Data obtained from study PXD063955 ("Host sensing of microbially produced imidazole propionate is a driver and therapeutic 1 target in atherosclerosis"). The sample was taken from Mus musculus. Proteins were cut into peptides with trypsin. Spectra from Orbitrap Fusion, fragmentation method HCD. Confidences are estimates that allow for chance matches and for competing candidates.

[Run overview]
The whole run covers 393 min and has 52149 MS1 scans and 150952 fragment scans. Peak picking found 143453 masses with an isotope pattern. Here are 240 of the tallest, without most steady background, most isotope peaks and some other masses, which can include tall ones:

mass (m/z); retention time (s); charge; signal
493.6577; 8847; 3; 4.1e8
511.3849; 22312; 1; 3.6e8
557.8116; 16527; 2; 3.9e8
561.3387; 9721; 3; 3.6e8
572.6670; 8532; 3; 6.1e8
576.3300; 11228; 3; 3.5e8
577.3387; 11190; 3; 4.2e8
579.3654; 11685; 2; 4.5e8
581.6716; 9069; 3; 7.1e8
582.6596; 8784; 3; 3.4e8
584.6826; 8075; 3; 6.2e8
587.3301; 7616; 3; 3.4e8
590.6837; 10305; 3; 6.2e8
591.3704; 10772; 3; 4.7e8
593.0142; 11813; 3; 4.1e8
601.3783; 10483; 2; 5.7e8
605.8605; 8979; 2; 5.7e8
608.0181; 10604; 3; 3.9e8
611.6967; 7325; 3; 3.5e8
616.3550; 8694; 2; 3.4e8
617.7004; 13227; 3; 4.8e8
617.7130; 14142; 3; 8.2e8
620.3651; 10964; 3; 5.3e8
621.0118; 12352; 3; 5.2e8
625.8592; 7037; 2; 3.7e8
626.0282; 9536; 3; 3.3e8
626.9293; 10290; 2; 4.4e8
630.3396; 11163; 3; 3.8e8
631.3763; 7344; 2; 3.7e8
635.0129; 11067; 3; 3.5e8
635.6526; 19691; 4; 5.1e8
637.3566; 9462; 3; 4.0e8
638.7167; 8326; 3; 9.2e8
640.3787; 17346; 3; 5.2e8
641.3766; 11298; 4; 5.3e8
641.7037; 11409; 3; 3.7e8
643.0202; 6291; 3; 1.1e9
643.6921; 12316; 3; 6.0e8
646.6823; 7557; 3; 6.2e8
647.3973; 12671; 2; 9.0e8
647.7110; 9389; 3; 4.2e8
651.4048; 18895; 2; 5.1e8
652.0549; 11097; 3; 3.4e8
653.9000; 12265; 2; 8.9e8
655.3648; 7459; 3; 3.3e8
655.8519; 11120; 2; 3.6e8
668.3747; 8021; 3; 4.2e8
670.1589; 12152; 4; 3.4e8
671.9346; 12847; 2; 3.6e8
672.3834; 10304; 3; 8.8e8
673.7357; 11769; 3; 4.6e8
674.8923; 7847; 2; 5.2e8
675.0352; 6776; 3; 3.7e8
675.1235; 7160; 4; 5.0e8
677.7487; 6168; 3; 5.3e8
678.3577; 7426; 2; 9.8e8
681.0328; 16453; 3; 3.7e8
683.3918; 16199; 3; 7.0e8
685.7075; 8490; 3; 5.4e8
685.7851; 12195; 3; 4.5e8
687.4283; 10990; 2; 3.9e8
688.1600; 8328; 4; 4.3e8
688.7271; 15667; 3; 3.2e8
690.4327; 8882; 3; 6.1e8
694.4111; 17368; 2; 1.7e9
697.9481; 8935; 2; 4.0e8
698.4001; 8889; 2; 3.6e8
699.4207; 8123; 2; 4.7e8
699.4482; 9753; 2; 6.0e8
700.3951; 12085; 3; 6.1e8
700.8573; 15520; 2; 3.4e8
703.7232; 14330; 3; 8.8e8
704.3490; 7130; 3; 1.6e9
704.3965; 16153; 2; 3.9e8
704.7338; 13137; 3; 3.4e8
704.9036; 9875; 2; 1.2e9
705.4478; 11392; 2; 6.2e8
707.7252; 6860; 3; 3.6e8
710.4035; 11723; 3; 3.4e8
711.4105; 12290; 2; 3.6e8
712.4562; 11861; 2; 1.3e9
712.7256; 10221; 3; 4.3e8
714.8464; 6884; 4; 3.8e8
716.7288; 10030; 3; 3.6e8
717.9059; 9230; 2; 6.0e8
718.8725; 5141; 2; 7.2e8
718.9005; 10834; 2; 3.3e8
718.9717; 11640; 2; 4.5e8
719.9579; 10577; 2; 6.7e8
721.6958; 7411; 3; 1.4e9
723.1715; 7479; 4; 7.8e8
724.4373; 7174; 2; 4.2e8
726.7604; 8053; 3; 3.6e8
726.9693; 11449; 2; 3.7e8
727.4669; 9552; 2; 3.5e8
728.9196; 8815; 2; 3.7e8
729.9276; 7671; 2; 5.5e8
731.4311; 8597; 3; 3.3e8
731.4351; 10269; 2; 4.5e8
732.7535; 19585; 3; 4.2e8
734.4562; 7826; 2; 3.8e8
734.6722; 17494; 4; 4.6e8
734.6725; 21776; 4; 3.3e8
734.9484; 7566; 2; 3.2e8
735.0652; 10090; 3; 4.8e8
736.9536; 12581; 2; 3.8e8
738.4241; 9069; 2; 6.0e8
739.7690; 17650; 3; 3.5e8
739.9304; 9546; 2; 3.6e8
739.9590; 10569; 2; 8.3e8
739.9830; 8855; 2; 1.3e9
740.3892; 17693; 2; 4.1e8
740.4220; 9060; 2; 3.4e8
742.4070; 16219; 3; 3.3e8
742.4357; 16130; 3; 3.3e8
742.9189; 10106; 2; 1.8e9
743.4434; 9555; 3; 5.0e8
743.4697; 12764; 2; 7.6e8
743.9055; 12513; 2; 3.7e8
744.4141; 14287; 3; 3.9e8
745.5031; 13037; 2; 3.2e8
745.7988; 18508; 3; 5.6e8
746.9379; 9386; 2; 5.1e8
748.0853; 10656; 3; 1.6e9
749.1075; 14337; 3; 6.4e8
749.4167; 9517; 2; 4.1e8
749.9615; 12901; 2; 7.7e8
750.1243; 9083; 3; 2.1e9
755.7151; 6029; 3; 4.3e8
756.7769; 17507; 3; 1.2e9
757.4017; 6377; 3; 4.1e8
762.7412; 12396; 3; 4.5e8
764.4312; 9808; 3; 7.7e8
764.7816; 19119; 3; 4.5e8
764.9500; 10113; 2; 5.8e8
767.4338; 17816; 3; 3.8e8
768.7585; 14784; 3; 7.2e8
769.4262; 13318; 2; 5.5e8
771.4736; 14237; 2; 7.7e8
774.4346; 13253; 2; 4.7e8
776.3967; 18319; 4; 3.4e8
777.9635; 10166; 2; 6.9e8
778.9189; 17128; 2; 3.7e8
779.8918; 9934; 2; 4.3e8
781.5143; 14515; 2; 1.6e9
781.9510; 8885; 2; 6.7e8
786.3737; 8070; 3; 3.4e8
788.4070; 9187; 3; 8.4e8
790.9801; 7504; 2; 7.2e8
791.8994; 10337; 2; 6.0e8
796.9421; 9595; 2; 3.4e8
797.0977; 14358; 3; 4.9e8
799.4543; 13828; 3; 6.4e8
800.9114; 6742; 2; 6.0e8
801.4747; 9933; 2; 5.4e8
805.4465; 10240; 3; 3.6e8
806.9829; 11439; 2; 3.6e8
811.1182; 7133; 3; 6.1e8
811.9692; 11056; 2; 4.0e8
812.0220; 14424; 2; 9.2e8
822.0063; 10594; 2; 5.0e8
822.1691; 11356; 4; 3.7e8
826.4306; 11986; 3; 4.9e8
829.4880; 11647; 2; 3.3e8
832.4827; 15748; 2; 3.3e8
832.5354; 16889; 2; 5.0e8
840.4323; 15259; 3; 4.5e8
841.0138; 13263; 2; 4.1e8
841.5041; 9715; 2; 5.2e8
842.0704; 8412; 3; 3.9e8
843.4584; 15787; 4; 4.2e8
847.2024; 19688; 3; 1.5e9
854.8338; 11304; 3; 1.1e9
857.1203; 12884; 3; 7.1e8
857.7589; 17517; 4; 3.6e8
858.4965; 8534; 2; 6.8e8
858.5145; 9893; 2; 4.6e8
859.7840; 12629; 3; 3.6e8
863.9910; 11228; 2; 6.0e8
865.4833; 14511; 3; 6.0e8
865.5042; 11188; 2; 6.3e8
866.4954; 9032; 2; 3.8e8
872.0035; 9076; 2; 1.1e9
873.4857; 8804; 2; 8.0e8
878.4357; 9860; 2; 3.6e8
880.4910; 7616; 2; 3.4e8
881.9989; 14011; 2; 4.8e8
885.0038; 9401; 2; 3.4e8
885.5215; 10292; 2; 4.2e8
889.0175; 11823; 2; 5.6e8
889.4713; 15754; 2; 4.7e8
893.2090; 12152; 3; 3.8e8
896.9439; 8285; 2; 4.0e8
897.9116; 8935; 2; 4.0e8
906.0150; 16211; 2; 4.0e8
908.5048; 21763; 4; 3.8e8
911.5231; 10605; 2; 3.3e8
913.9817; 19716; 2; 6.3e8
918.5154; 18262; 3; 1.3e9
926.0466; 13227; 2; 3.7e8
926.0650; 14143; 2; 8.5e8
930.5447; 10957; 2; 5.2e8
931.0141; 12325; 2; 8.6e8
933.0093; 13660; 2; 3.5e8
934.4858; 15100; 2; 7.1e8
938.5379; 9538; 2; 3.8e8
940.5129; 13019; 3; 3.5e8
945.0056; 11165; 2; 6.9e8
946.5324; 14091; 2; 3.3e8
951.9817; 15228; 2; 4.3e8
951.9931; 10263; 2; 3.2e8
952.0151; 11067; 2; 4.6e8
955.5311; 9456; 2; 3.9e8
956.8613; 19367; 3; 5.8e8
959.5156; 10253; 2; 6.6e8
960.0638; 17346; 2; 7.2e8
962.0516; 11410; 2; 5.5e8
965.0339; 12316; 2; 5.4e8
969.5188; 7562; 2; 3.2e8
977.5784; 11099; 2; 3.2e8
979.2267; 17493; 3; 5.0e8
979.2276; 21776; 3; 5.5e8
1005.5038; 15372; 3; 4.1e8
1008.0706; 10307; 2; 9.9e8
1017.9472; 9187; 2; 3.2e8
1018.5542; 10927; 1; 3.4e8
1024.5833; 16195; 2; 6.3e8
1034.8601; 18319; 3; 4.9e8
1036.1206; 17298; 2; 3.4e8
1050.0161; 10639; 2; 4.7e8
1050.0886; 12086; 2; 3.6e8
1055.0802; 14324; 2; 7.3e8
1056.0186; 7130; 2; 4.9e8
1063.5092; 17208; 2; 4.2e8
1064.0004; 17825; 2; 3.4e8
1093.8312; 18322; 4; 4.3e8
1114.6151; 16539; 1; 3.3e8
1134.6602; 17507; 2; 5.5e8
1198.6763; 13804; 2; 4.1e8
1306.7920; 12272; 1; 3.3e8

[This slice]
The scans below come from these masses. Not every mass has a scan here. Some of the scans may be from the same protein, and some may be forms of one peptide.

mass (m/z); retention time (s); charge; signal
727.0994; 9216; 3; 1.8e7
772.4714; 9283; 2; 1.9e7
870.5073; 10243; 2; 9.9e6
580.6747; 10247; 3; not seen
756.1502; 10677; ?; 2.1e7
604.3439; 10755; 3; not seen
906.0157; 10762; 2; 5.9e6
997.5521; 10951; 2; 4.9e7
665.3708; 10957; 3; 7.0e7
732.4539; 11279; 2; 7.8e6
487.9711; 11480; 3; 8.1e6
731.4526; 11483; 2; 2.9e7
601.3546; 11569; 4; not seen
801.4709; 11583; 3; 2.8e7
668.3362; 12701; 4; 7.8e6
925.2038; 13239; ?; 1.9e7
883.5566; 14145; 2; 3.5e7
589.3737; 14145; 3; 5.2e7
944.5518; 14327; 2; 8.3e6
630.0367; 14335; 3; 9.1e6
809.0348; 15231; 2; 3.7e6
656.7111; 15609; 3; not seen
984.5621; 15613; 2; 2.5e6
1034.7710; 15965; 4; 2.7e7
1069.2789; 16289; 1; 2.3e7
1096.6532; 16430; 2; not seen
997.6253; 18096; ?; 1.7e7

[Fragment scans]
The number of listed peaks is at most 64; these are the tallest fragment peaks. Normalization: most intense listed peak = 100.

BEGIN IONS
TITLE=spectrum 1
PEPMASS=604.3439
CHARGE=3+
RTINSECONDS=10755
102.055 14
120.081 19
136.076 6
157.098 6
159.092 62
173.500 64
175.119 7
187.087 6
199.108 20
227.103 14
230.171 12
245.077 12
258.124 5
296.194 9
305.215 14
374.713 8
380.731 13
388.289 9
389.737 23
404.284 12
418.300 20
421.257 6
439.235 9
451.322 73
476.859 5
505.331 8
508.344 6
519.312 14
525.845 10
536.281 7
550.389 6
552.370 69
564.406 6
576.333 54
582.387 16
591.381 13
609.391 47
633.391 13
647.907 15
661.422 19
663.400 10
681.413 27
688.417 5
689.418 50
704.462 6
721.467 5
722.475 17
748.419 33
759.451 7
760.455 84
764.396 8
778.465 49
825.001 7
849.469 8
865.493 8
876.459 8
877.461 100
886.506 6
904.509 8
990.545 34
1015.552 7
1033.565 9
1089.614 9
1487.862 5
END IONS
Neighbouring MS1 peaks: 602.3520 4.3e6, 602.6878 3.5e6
Matches:
1. (tmtpro)-VDGIAWSPETK(tmtpro)	0.99
Annotated peaks:
102.055: E immonium
159.092: W immonium
199.108: internal PE-CO
227.103: internal PE
258.124: internal AW
305.215: whole tag
380.731: y4-H2O(2+)
389.737: y4(2+)
404.284: b1
451.322: y1
519.312: b2
552.370: y2
576.333: b3
661.422: a4
663.400: y3-H2O
681.413: y3
689.418: b4
760.455: b5
778.465: y4
865.493: y5
1015.552: b7-H2O
1033.565: b7

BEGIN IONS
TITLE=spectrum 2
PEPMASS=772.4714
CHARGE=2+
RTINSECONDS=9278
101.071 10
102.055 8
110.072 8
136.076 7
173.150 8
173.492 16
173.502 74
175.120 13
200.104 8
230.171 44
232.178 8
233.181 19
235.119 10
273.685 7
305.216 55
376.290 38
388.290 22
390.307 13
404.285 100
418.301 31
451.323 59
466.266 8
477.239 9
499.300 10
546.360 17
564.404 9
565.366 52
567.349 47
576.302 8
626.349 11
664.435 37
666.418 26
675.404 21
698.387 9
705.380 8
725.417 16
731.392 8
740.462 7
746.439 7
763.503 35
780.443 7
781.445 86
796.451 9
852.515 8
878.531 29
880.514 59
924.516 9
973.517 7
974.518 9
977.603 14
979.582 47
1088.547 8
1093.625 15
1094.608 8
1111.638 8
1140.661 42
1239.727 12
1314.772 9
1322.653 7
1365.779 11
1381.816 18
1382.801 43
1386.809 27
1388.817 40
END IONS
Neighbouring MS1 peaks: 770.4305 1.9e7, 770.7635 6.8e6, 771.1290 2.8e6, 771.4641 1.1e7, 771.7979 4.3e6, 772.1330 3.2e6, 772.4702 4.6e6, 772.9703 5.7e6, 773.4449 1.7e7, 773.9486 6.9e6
Matches: no peptide assigned

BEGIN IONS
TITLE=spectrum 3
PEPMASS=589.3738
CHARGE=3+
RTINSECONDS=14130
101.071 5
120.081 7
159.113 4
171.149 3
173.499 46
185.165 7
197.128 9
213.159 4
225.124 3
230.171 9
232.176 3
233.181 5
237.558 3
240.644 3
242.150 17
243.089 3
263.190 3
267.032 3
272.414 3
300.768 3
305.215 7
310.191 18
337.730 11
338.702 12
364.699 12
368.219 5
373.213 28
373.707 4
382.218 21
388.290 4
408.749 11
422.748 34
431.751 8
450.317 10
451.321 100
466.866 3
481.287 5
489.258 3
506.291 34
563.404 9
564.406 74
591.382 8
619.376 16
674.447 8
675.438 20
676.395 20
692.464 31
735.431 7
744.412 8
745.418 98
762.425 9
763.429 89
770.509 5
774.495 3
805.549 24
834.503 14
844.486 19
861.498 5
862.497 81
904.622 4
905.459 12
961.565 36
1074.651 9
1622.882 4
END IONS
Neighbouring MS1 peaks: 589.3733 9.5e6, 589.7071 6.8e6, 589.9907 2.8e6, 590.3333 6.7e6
Matches:
1. (tmtpro)-SNLGSVVLQLK(tmtpro)	0.99
Annotated peaks:
101.071: Q immonium
185.165: internal VL-CO
213.159: internal VL
242.150: internal LQ
305.215: whole tag
451.321: y1
506.291: b2
564.406: y2
591.382: a3
619.376: b3
675.438: y3-NH3
676.395: b4
692.464: y3
735.431: a5
745.418: b5-H2O
763.429: b5
805.549: y4
834.503: a6
844.486: b6-H2O
862.497: b6
904.622: y5
961.565: b7
1074.651: b8

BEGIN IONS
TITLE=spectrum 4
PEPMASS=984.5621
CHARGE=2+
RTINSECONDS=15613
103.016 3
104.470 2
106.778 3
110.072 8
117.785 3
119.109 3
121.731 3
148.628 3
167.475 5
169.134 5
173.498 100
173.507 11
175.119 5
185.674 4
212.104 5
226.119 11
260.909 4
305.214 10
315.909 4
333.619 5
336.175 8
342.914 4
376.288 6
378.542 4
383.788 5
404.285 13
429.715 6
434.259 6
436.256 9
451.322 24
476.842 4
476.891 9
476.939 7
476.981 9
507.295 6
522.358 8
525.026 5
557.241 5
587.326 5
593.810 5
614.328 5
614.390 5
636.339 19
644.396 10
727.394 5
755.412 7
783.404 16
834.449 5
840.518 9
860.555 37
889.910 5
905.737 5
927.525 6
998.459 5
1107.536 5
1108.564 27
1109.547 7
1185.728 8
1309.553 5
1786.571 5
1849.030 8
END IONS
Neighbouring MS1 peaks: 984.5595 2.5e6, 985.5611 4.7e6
Matches:
1. (tmtpro)-MAEFPLDPQLAK(tmtpro)	0.99
Annotated peaks:
305.214: whole tag
436.256: b1
451.322: y1
507.295: b2
522.358: y2
636.339: b3
755.412: a4
783.404: b4
860.555: y5
1108.564: b7
1185.728: y8

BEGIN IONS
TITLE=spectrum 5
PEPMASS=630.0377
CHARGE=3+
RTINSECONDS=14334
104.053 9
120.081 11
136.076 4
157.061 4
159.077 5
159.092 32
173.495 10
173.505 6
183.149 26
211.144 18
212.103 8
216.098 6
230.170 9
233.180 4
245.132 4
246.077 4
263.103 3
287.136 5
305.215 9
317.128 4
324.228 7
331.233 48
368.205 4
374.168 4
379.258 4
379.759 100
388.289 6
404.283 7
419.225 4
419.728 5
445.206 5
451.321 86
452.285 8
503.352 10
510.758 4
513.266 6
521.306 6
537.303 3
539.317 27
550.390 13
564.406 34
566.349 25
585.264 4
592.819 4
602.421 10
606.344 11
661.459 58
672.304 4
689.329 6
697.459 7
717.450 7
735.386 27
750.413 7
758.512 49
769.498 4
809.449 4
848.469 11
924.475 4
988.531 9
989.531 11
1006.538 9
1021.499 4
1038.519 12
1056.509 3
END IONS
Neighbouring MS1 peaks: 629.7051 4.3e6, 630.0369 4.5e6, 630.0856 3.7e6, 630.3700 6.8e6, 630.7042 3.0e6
Matches:
1. ASTNAMLISAGLPPLK(tmtpro)	0.99
Annotated peaks:
104.053: M immonium
159.077: b2
183.149: internal LP-CO
211.144: internal LP
216.098: internal TN
245.132: internal ML
287.136: internal TNA
305.215: whole tag
317.128: internal NAM
331.233: y3(2+)
374.168: b4
379.759: y4(2+)
445.206: b5
451.321: y1
564.406: y2
661.459: y3
672.304: b7-NH3
689.329: b7
758.512: y4

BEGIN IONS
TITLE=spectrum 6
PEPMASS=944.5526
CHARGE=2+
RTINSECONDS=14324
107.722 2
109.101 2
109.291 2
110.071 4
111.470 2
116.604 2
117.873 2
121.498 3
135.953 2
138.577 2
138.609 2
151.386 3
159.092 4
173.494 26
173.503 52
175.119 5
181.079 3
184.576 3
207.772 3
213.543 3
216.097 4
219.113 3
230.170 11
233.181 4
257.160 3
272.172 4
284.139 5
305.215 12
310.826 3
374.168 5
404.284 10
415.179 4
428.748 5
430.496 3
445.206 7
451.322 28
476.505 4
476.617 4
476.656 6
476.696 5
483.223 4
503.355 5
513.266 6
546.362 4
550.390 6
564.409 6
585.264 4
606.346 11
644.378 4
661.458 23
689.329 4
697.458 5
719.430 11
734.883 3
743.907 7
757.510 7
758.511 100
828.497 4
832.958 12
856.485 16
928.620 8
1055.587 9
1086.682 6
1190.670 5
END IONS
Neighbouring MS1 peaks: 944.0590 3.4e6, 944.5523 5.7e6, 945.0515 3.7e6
Same neutral mass as scan 5, in a different charge state and at about the same time. Recurring here: that scan's b4, b5, b7, y1, y2, y3 and y4.
Matches:
1. ASTNAMLISAGLPPLK(tmtpro)	0.99
Annotated peaks:
216.097: internal SAG
305.215: whole tag
374.168: b4
445.206: b5
451.322: y1
564.409: y2
661.458: y3
689.329: b7
758.511: y4
928.620: y6
1086.682: y8

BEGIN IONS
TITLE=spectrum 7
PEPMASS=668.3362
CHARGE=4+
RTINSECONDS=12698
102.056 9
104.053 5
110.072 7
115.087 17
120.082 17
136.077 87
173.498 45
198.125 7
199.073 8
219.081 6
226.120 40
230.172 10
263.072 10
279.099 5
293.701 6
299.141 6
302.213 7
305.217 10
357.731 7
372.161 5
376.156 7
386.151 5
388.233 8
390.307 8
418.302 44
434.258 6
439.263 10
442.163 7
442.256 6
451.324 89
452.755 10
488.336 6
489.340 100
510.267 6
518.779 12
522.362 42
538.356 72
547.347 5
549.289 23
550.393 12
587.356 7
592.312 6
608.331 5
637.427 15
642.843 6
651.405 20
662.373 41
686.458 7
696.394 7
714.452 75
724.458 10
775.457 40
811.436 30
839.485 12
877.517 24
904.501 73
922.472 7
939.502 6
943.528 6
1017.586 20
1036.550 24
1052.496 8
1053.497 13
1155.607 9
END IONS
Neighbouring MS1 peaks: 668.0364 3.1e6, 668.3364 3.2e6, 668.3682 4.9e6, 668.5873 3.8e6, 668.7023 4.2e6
Matches:
1. (tmtpro)-IAPQYYDMSNFPQC(cam)EAK(tmtpro)	0.99
Annotated peaks:
102.056: E immonium
104.053: M immonium
120.082: F immonium
136.077: Y immonium
198.125: internal PQ-CO
219.081: internal MS
226.120: internal PQ
279.099: internal YD
305.217: whole tag
386.151: internal PQC(cam)
390.307: a1
418.302: b1
442.163: internal YYD
451.324: y1
489.340: b2
510.267: y6-NH3(2+)
518.779: y6(2+)
522.362: y2
592.312: y7(2+)
651.405: y3
686.458: a4
714.452: b4
811.436: y4
877.517: b5
922.472: y5-NH3
939.502: y5
1036.550: y6
1155.607: b7

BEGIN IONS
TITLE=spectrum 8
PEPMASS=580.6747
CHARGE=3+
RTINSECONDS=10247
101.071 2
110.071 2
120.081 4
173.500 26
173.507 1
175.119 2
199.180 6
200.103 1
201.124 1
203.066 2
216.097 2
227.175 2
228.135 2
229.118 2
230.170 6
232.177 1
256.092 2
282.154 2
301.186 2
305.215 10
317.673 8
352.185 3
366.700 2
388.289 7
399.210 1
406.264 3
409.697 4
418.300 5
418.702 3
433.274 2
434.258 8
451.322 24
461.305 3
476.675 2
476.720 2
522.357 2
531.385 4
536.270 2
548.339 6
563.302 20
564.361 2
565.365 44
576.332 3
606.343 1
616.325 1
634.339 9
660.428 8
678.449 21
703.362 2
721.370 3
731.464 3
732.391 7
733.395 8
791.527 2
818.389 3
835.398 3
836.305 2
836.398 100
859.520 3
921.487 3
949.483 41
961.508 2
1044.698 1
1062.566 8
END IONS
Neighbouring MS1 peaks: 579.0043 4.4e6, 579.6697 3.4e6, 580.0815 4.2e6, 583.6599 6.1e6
Matches:
1. (tmtpro)-EEASDLLLNK(tmtpro)	0.99
Annotated peaks:
199.180: internal LL-CO
201.124: internal DL-CO
203.066: internal SD
227.175: internal LL
228.135: internal LN
229.118: internal DL
305.215: whole tag
406.264: a1
434.258: b1
451.322: y1
548.339: y2-NH3
563.302: b2
565.365: y2
606.343: a3
616.325: b3-H2O
634.339: b3
678.449: y3
703.362: b4-H2O
721.370: b4
791.527: y4
818.389: b5-H2O
836.398: b5
921.487: a6
949.483: b6
1062.566: b7

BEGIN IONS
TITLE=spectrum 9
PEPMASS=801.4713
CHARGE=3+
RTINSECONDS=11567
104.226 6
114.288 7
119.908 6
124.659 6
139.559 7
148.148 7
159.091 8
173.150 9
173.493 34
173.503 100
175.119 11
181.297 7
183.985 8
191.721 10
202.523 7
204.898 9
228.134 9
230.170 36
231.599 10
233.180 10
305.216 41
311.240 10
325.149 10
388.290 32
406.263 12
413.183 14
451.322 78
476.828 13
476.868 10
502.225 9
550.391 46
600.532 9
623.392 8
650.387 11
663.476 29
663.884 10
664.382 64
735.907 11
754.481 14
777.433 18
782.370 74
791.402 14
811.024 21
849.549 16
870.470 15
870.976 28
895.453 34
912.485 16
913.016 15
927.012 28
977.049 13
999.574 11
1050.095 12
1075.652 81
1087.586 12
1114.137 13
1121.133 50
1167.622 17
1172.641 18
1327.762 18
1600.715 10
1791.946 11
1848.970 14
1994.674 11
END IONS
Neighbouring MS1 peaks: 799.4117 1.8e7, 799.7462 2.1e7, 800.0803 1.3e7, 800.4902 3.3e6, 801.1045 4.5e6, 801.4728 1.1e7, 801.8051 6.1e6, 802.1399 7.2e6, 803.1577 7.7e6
Matches:
1. (tmtpro)-TC(cam)TDIK(tmtpro)PEWLVK(tmtpro)	0.99
Annotated peaks:
159.091: W immonium
305.216: whole tag
406.263: b1
413.183: internal PEW
451.322: y1
550.391: y2
663.476: y3
664.382: b6(2+)
754.481: y7(2+)
777.433: b8(2+)
782.370: b4
811.024: y8(2+)
849.549: y4
870.470: b9(2+)
870.976: b9(2+) isotope
895.453: b5
927.012: b10(2+)
1075.652: y6
1327.762: b6

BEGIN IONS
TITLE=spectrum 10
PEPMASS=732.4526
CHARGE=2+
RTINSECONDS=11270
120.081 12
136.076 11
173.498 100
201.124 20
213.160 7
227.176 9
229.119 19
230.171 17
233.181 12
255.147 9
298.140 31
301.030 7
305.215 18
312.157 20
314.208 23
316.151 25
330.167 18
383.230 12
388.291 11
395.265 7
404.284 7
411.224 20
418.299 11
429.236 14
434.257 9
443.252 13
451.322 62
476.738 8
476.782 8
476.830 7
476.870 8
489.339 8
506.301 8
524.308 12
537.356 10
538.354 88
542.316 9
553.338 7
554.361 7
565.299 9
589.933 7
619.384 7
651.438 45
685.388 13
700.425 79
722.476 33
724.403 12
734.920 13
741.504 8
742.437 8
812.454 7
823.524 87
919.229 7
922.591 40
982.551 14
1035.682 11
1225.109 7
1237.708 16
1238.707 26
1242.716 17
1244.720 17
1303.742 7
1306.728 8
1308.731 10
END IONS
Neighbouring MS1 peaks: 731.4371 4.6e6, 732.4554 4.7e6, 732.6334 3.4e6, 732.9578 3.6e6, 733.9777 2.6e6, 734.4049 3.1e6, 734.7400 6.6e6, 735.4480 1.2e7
Matches:
1. VESLLVTAISK(tmtpro)	0.99
Annotated peaks:
201.124: a2
213.160: internal LV
227.176: internal LL
229.119: b2
298.140: b3-H2O
305.215: whole tag
312.157: internal ESL-H2O
314.208: internal SLL
316.151: b3
330.167: internal ESL
411.224: b4-H2O
429.236: b4
443.252: internal ESLL
451.322: y1
524.308: b5-H2O
538.354: y2
542.316: b5
651.438: y3
722.476: y4
742.437: b7
823.524: y5
922.591: y6
1035.682: y7

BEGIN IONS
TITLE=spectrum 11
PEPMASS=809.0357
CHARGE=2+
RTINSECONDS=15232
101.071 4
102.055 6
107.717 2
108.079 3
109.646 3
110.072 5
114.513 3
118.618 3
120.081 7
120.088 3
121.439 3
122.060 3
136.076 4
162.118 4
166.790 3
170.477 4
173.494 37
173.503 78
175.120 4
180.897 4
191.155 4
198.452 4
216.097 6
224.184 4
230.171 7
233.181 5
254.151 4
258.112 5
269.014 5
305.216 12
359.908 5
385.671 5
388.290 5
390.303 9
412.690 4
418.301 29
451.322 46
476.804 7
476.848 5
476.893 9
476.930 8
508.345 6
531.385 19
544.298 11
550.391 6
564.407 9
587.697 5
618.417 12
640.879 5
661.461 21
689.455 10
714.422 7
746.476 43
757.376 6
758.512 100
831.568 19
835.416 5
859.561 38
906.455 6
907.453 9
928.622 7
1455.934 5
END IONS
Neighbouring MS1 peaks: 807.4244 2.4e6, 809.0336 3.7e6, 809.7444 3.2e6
Against scan 6, the neutral mass is about 271.03 Da lighter. Recurring here: scan 6's y1, y2, y3, y4 and y6. Moved by the same mass: that scan's b7 to 418.301 (b1 here).
Matches:
1. (tmtpro)-LISAGLPPLK(tmtpro)	0.99
Annotated peaks:
216.097: internal SAG
305.216: whole tag
390.303: a1
418.301: b1
451.322: y1
531.385: b2
564.407: y2
618.417: b3
661.461: y3
689.455: b4
746.476: b5
758.512: y4
831.568: a6
859.561: b6
928.622: y6

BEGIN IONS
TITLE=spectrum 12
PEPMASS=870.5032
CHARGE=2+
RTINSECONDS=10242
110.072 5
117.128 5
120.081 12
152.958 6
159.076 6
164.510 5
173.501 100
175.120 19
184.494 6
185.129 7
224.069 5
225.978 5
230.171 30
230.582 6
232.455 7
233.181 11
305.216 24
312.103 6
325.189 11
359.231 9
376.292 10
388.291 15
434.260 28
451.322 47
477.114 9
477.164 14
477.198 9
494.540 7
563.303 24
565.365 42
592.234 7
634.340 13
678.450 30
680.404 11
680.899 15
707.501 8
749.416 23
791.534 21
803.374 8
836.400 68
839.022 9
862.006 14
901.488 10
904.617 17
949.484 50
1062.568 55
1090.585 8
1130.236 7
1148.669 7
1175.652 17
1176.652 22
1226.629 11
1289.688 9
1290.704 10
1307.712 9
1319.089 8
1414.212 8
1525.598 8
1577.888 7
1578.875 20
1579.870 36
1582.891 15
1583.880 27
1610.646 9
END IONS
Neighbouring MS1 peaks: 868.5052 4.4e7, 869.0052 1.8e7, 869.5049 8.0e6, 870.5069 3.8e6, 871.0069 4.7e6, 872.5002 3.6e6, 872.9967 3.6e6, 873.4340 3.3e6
The same neutral mass as scan 8, at another charge and at about the same time. Shared peaks include scan 8's b3, b5, b6, b7, y1, y2, y3 and y4.
Matches:
1. (tmtpro)-EEASDLLLNK(tmtpro)	0.99
Annotated peaks:
305.216: whole tag
434.260: b1
451.322: y1
563.303: b2
565.365: y2
634.340: b3
678.450: y3
791.534: y4
836.400: b5
904.617: y5
949.484: b6
1062.568: b7
1175.652: b8
1176.652: b8 isotope
1289.688: b9

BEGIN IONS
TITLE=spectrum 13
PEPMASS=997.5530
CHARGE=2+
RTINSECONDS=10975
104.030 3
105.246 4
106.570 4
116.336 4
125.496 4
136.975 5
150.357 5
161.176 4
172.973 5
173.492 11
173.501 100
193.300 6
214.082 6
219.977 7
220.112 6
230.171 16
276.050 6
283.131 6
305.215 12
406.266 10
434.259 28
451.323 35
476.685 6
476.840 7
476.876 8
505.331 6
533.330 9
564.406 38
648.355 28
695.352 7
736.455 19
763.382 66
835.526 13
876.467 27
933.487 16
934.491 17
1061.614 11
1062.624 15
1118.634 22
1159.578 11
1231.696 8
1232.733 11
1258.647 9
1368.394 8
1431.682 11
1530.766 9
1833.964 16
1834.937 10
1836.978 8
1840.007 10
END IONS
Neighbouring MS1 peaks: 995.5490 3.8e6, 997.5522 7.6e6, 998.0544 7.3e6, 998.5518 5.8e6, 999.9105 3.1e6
Matches:
1. (tmtpro)-EVDDLGPEVGDIK(tmtpro)	0.99
Annotated peaks:
305.215: whole tag
406.266: a1
434.259: b1
451.323: y1
505.331: a2
533.330: b2
564.406: y2
648.355: b3
736.455: y4
763.382: b4
835.526: y5
876.467: b5
933.487: b6
934.491: b6 isotope
1061.614: y7
1118.634: y8
1159.578: b8
1258.647: b9

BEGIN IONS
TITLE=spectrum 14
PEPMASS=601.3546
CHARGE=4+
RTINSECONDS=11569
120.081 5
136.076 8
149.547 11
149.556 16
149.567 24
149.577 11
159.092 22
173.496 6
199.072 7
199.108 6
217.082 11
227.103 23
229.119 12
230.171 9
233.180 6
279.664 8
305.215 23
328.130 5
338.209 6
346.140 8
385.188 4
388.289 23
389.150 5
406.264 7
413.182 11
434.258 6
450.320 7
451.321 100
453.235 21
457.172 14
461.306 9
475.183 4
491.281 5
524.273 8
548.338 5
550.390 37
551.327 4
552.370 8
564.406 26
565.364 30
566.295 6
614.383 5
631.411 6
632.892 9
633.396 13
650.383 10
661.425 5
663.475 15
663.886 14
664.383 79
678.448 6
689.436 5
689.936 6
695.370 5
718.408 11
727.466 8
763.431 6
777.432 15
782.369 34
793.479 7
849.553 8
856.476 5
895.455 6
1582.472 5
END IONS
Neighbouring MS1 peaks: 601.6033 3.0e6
Same neutral mass as scan 9, in a different charge state and at about the same time. Recurring here: scan 9's b4, b5, b6(2+), b8(2+), y1, y2, y3 and y4.
Matches:
1. (tmtpro)-TC(cam)TDIK(tmtpro)PEWLVK(tmtpro)	0.99
Annotated peaks:
159.092: W immonium
305.215: whole tag
406.264: b1
413.182: internal PEW
451.321: y1
550.390: y2
566.295: b2
661.425: internal DIK(tmtpro)
663.475: y3
664.383: b6(2+)
777.432: b8(2+)
782.369: b4
849.553: y4
895.455: b5

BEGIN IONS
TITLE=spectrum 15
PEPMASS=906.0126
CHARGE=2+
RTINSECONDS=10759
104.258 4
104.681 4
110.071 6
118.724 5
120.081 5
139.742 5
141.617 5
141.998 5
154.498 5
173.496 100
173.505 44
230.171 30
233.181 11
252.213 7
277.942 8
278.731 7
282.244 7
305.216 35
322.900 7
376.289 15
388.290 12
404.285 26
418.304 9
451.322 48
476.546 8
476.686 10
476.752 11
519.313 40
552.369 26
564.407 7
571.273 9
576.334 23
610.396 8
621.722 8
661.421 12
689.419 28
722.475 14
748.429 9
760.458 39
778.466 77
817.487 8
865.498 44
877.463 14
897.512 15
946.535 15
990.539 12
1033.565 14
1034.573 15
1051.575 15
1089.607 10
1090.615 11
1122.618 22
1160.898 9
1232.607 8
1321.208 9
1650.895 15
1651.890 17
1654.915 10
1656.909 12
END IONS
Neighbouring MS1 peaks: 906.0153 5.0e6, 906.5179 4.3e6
The same neutral mass as scan 1, at another charge and at about the same time. The peaks in common include that scan's b3, b4, b5, b7, y1, y2, y4 and y5.
Matches:
1. (tmtpro)-VDGIAWSPETK(tmtpro)	0.99
Annotated peaks:
305.216: whole tag
376.289: a1
404.285: b1
451.322: y1
519.313: b2
552.369: y2
576.334: b3
661.421: a4
689.419: b4
760.458: b5
778.466: y4
865.498: y5
897.512: precursor-NH3(2+)
946.535: b6
1033.565: b7
1034.573: b7 isotope
1051.575: y6
1122.618: y7

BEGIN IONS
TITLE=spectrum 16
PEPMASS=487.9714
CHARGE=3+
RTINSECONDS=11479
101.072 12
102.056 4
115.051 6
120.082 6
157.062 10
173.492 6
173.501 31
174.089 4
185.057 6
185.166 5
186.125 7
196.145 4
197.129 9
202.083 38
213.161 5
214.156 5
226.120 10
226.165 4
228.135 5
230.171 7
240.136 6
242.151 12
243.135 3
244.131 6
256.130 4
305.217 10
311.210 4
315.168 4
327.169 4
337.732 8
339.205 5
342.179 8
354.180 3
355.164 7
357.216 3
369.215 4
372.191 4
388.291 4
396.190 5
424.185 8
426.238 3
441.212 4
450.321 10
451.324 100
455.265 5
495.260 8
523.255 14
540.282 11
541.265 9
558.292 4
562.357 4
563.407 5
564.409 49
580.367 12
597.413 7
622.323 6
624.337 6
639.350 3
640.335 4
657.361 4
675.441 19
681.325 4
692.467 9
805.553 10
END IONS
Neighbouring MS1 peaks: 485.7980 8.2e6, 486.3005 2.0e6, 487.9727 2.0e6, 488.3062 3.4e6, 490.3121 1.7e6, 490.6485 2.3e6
Relative to scan 3, the neutral mass is about 304.21 Da lighter. Shared peaks include that scan's y1, y2, y3 and y4. Moved by the same mass: that scan's b2 to 202.083, b3 to 315.168, b4 to 372.191, b6 to 558.292, b7 to 657.361.
Matches:
1. SNLGSVVLQLK(tmtpro)	0.99
Annotated peaks:
101.072: Q immonium
174.089: a2
185.057: b2-NH3
185.166: internal VL-CO
202.083: b2
213.161: internal VL
214.156: internal LQ-CO
226.120: internal GSV-H2O
226.165: y1(2+)
228.135: internal NL
242.151: internal LQ
244.131: internal GSV
305.217: whole tag
315.168: b3
354.180: b4-H2O
355.164: b4-NH3
357.216: internal LGSV
372.191: b4
441.212: b5-H2O
451.324: y1
540.282: b6-H2O
541.265: b6-NH3
558.292: b6
564.409: y2
639.350: b7-H2O
640.335: b7-NH3
657.361: b7
675.441: y3-NH3
692.467: y3
805.553: y4

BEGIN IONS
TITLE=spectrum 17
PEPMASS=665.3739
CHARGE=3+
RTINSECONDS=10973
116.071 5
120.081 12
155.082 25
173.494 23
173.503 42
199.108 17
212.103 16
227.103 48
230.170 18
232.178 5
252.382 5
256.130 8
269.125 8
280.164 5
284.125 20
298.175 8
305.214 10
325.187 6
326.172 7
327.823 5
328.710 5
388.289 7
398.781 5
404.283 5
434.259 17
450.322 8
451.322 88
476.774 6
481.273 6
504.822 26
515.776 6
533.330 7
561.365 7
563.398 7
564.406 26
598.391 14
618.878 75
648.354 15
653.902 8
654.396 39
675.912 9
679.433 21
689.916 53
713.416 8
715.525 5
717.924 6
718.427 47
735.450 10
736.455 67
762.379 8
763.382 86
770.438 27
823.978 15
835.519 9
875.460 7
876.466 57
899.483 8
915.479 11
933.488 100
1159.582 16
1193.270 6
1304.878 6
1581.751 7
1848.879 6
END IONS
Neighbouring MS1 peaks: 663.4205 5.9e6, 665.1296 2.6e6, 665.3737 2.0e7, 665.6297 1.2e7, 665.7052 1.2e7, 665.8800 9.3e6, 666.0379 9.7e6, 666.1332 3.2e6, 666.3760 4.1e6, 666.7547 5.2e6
Same neutral mass as scan 13, in a different charge state and at about the same time. Recurring here: scan 13's b4, b5, b6, b8, y1, y2, y4 and y5.
Matches:
1. (tmtpro)-EVDDLGPEVGDIK(tmtpro)	0.90
Annotated peaks:
155.082: internal GP
199.108: internal PE-CO
227.103: internal PE
284.125: internal GPE
305.214: whole tag
326.172: internal PEV
434.259: b1
451.322: y1
533.330: b2
564.406: y2
648.354: b3
679.433: y3
736.455: y4
763.382: b4
835.519: y5
876.466: b5
915.479: b6-H2O
933.488: b6
1159.582: b8

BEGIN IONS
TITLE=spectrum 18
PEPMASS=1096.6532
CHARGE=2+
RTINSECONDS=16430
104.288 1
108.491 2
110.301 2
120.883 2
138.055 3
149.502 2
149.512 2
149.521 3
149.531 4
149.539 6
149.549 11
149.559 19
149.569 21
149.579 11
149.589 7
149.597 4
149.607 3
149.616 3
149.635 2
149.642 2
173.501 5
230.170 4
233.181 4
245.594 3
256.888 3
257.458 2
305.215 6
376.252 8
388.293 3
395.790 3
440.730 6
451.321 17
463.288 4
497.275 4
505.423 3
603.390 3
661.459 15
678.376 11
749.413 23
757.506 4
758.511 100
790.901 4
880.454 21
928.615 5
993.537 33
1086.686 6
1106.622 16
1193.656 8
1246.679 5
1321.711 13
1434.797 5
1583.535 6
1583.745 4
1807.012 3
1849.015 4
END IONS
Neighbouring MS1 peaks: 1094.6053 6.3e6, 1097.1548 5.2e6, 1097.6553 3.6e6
Against scan 5, the neutral mass is about 304.20 Da heavier. Shared peaks include that scan's y1, y3 and y4. Shifted by that mass: that scan's b2 to 463.288, b4 to 678.376, b5 to 749.413, b7 to 993.537.
Matches:
1. (tmtpro)-ASTNAMLISAGLPPLK(tmtpro)	0.99
Annotated peaks:
305.215: whole tag
376.252: b1
451.321: y1
463.288: b2
661.459: y3
678.376: b4
749.413: b5
758.511: y4
880.454: b6
928.615: y6
993.537: b7
1086.686: y8
1106.622: b8
1193.656: b9
1246.679: b10-H2O
1321.711: b11
1434.797: b12

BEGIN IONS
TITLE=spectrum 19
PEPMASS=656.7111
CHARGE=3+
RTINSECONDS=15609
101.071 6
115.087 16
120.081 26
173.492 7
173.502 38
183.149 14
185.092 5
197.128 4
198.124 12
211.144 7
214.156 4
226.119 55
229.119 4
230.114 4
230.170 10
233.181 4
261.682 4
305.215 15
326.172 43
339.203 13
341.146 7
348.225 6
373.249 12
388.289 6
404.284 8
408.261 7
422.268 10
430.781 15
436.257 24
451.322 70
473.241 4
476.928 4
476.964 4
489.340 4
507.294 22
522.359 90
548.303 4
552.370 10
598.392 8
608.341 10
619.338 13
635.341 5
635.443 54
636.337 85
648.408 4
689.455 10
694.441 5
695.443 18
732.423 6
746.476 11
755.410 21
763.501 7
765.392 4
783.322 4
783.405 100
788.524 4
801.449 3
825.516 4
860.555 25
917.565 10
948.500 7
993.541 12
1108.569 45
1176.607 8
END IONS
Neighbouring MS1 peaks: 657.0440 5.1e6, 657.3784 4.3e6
Same neutral mass as scan 4, in a different charge state and at about the same time. The peaks in common include scan 4's b1, b2, b3, b4, b7, y1, y2 and y5.
Matches:
1. (tmtpro)-MAEFPLDPQLAK(tmtpro)	0.99
Annotated peaks:
101.071: Q immonium
120.081: F immonium
183.149: internal PL-CO
198.124: internal PQ-CO
211.144: internal PL
226.119: internal PQ
229.119: internal LD
261.682: y2(2+)
305.215: whole tag
326.172: internal PLD
339.203: internal PQL
341.146: internal DPQ
408.261: a1
422.268: y5-NH3(2+)
430.781: y5(2+)
436.257: b1
451.322: y1
473.241: internal FPLD
507.294: b2
522.359: y2
608.341: a3
635.443: y3
636.337: b3
746.476: y4-NH3
755.410: a4
763.501: y4
765.392: b4-H2O
783.405: b4
860.555: y5
993.541: b6
1108.569: b7

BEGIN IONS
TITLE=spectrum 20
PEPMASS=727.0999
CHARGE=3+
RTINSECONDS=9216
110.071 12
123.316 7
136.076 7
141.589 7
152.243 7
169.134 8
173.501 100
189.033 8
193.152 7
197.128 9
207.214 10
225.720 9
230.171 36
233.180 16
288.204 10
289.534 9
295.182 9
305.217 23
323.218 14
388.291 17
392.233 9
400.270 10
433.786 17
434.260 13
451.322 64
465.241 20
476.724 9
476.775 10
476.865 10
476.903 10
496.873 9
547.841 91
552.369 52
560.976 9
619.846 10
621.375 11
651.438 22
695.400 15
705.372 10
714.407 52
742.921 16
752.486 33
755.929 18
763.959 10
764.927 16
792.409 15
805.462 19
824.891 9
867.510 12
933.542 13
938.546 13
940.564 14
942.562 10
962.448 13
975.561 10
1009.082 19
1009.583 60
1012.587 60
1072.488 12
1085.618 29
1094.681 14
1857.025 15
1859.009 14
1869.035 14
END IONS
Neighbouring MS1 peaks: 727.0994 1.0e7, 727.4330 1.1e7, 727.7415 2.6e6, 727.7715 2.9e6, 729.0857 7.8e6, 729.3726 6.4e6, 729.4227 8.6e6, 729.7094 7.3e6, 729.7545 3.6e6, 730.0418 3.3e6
Matches:
1. (tmtpro)-EK(tmtpro)IDFADTVTK(tmtpro)	0.99
Annotated peaks:
305.217: whole tag
433.786: b2(2+)
434.260: b1
451.322: y1
547.841: b4(2+)
552.369: y2
621.375: b5(2+)
651.438: y3
714.407: b7(2+)
752.486: y4
755.929: b8-H2O(2+)
764.927: b8(2+)
805.462: b9-H2O(2+)
867.510: y5
938.546: y6
1085.618: y7
1094.681: b4

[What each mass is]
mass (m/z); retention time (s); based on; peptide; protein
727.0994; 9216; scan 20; (tmtpro)-EK(tmtpro)IDFADTVTK(tmtpro); Myo1e
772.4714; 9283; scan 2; no label; -
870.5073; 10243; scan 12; (tmtpro)-EEASDLLLNK(tmtpro); Myo1e
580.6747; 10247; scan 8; (tmtpro)-EEASDLLLNK(tmtpro); Myo1e
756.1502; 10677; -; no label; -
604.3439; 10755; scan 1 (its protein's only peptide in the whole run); (tmtpro)-VDGIAWSPETK(tmtpro); Nup37 (rests on one peptide)
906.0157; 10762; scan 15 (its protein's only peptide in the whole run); (tmtpro)-VDGIAWSPETK(tmtpro); Nup37 (rests on one peptide)
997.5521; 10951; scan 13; (tmtpro)-EVDDLGPEVGDIK(tmtpro); Dhx15
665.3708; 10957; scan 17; (tmtpro)-EVDDLGPEVGDIK(tmtpro); Dhx15
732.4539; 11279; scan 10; VESLLVTAISK(tmtpro); Dhx15
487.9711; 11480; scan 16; SNLGSVVLQLK(tmtpro); Dhx15
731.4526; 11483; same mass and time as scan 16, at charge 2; SNLGSVVLQLK(tmtpro); Dhx15
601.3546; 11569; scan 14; (tmtpro)-TC(cam)TDIK(tmtpro)PEWLVK(tmtpro); Dhx15
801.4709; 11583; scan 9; (tmtpro)-TC(cam)TDIK(tmtpro)PEWLVK(tmtpro); Dhx15
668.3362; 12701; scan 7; (tmtpro)-IAPQYYDMSNFPQC(cam)EAK(tmtpro); Dhx15
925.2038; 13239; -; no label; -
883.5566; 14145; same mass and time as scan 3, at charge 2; (tmtpro)-SNLGSVVLQLK(tmtpro); Dhx15
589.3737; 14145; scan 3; (tmtpro)-SNLGSVVLQLK(tmtpro); Dhx15
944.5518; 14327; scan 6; ASTNAMLISAGLPPLK(tmtpro); Dhx15
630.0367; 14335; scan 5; ASTNAMLISAGLPPLK(tmtpro); Dhx15
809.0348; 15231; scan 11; (tmtpro)-LISAGLPPLK(tmtpro); Dhx15
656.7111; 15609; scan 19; (tmtpro)-MAEFPLDPQLAK(tmtpro); Dhx15
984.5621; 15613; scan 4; (tmtpro)-MAEFPLDPQLAK(tmtpro); Dhx15
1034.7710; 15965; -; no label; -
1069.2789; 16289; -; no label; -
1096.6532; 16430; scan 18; (tmtpro)-ASTNAMLISAGLPPLK(tmtpro); Dhx15
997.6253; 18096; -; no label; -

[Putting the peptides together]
- Scans 3, 4, 5, 6, 7, 9, 10, 11, 13, 14, 16, 17, 18 and 19: 8 peptides of ATP-dependent RNA helicase DHX15 (Dhx15, O35286). These scans cover residues 63-78, 372-384, 453-463, 505-515, 562-573 and 749-777 of its 795 residues.
- Scans 8, 12 and 20: 2 peptides of Unconventional myosin-Ie (Myo1e, E9Q634). These scans cover residues 720-729 and 762-772 of its 1107 residues.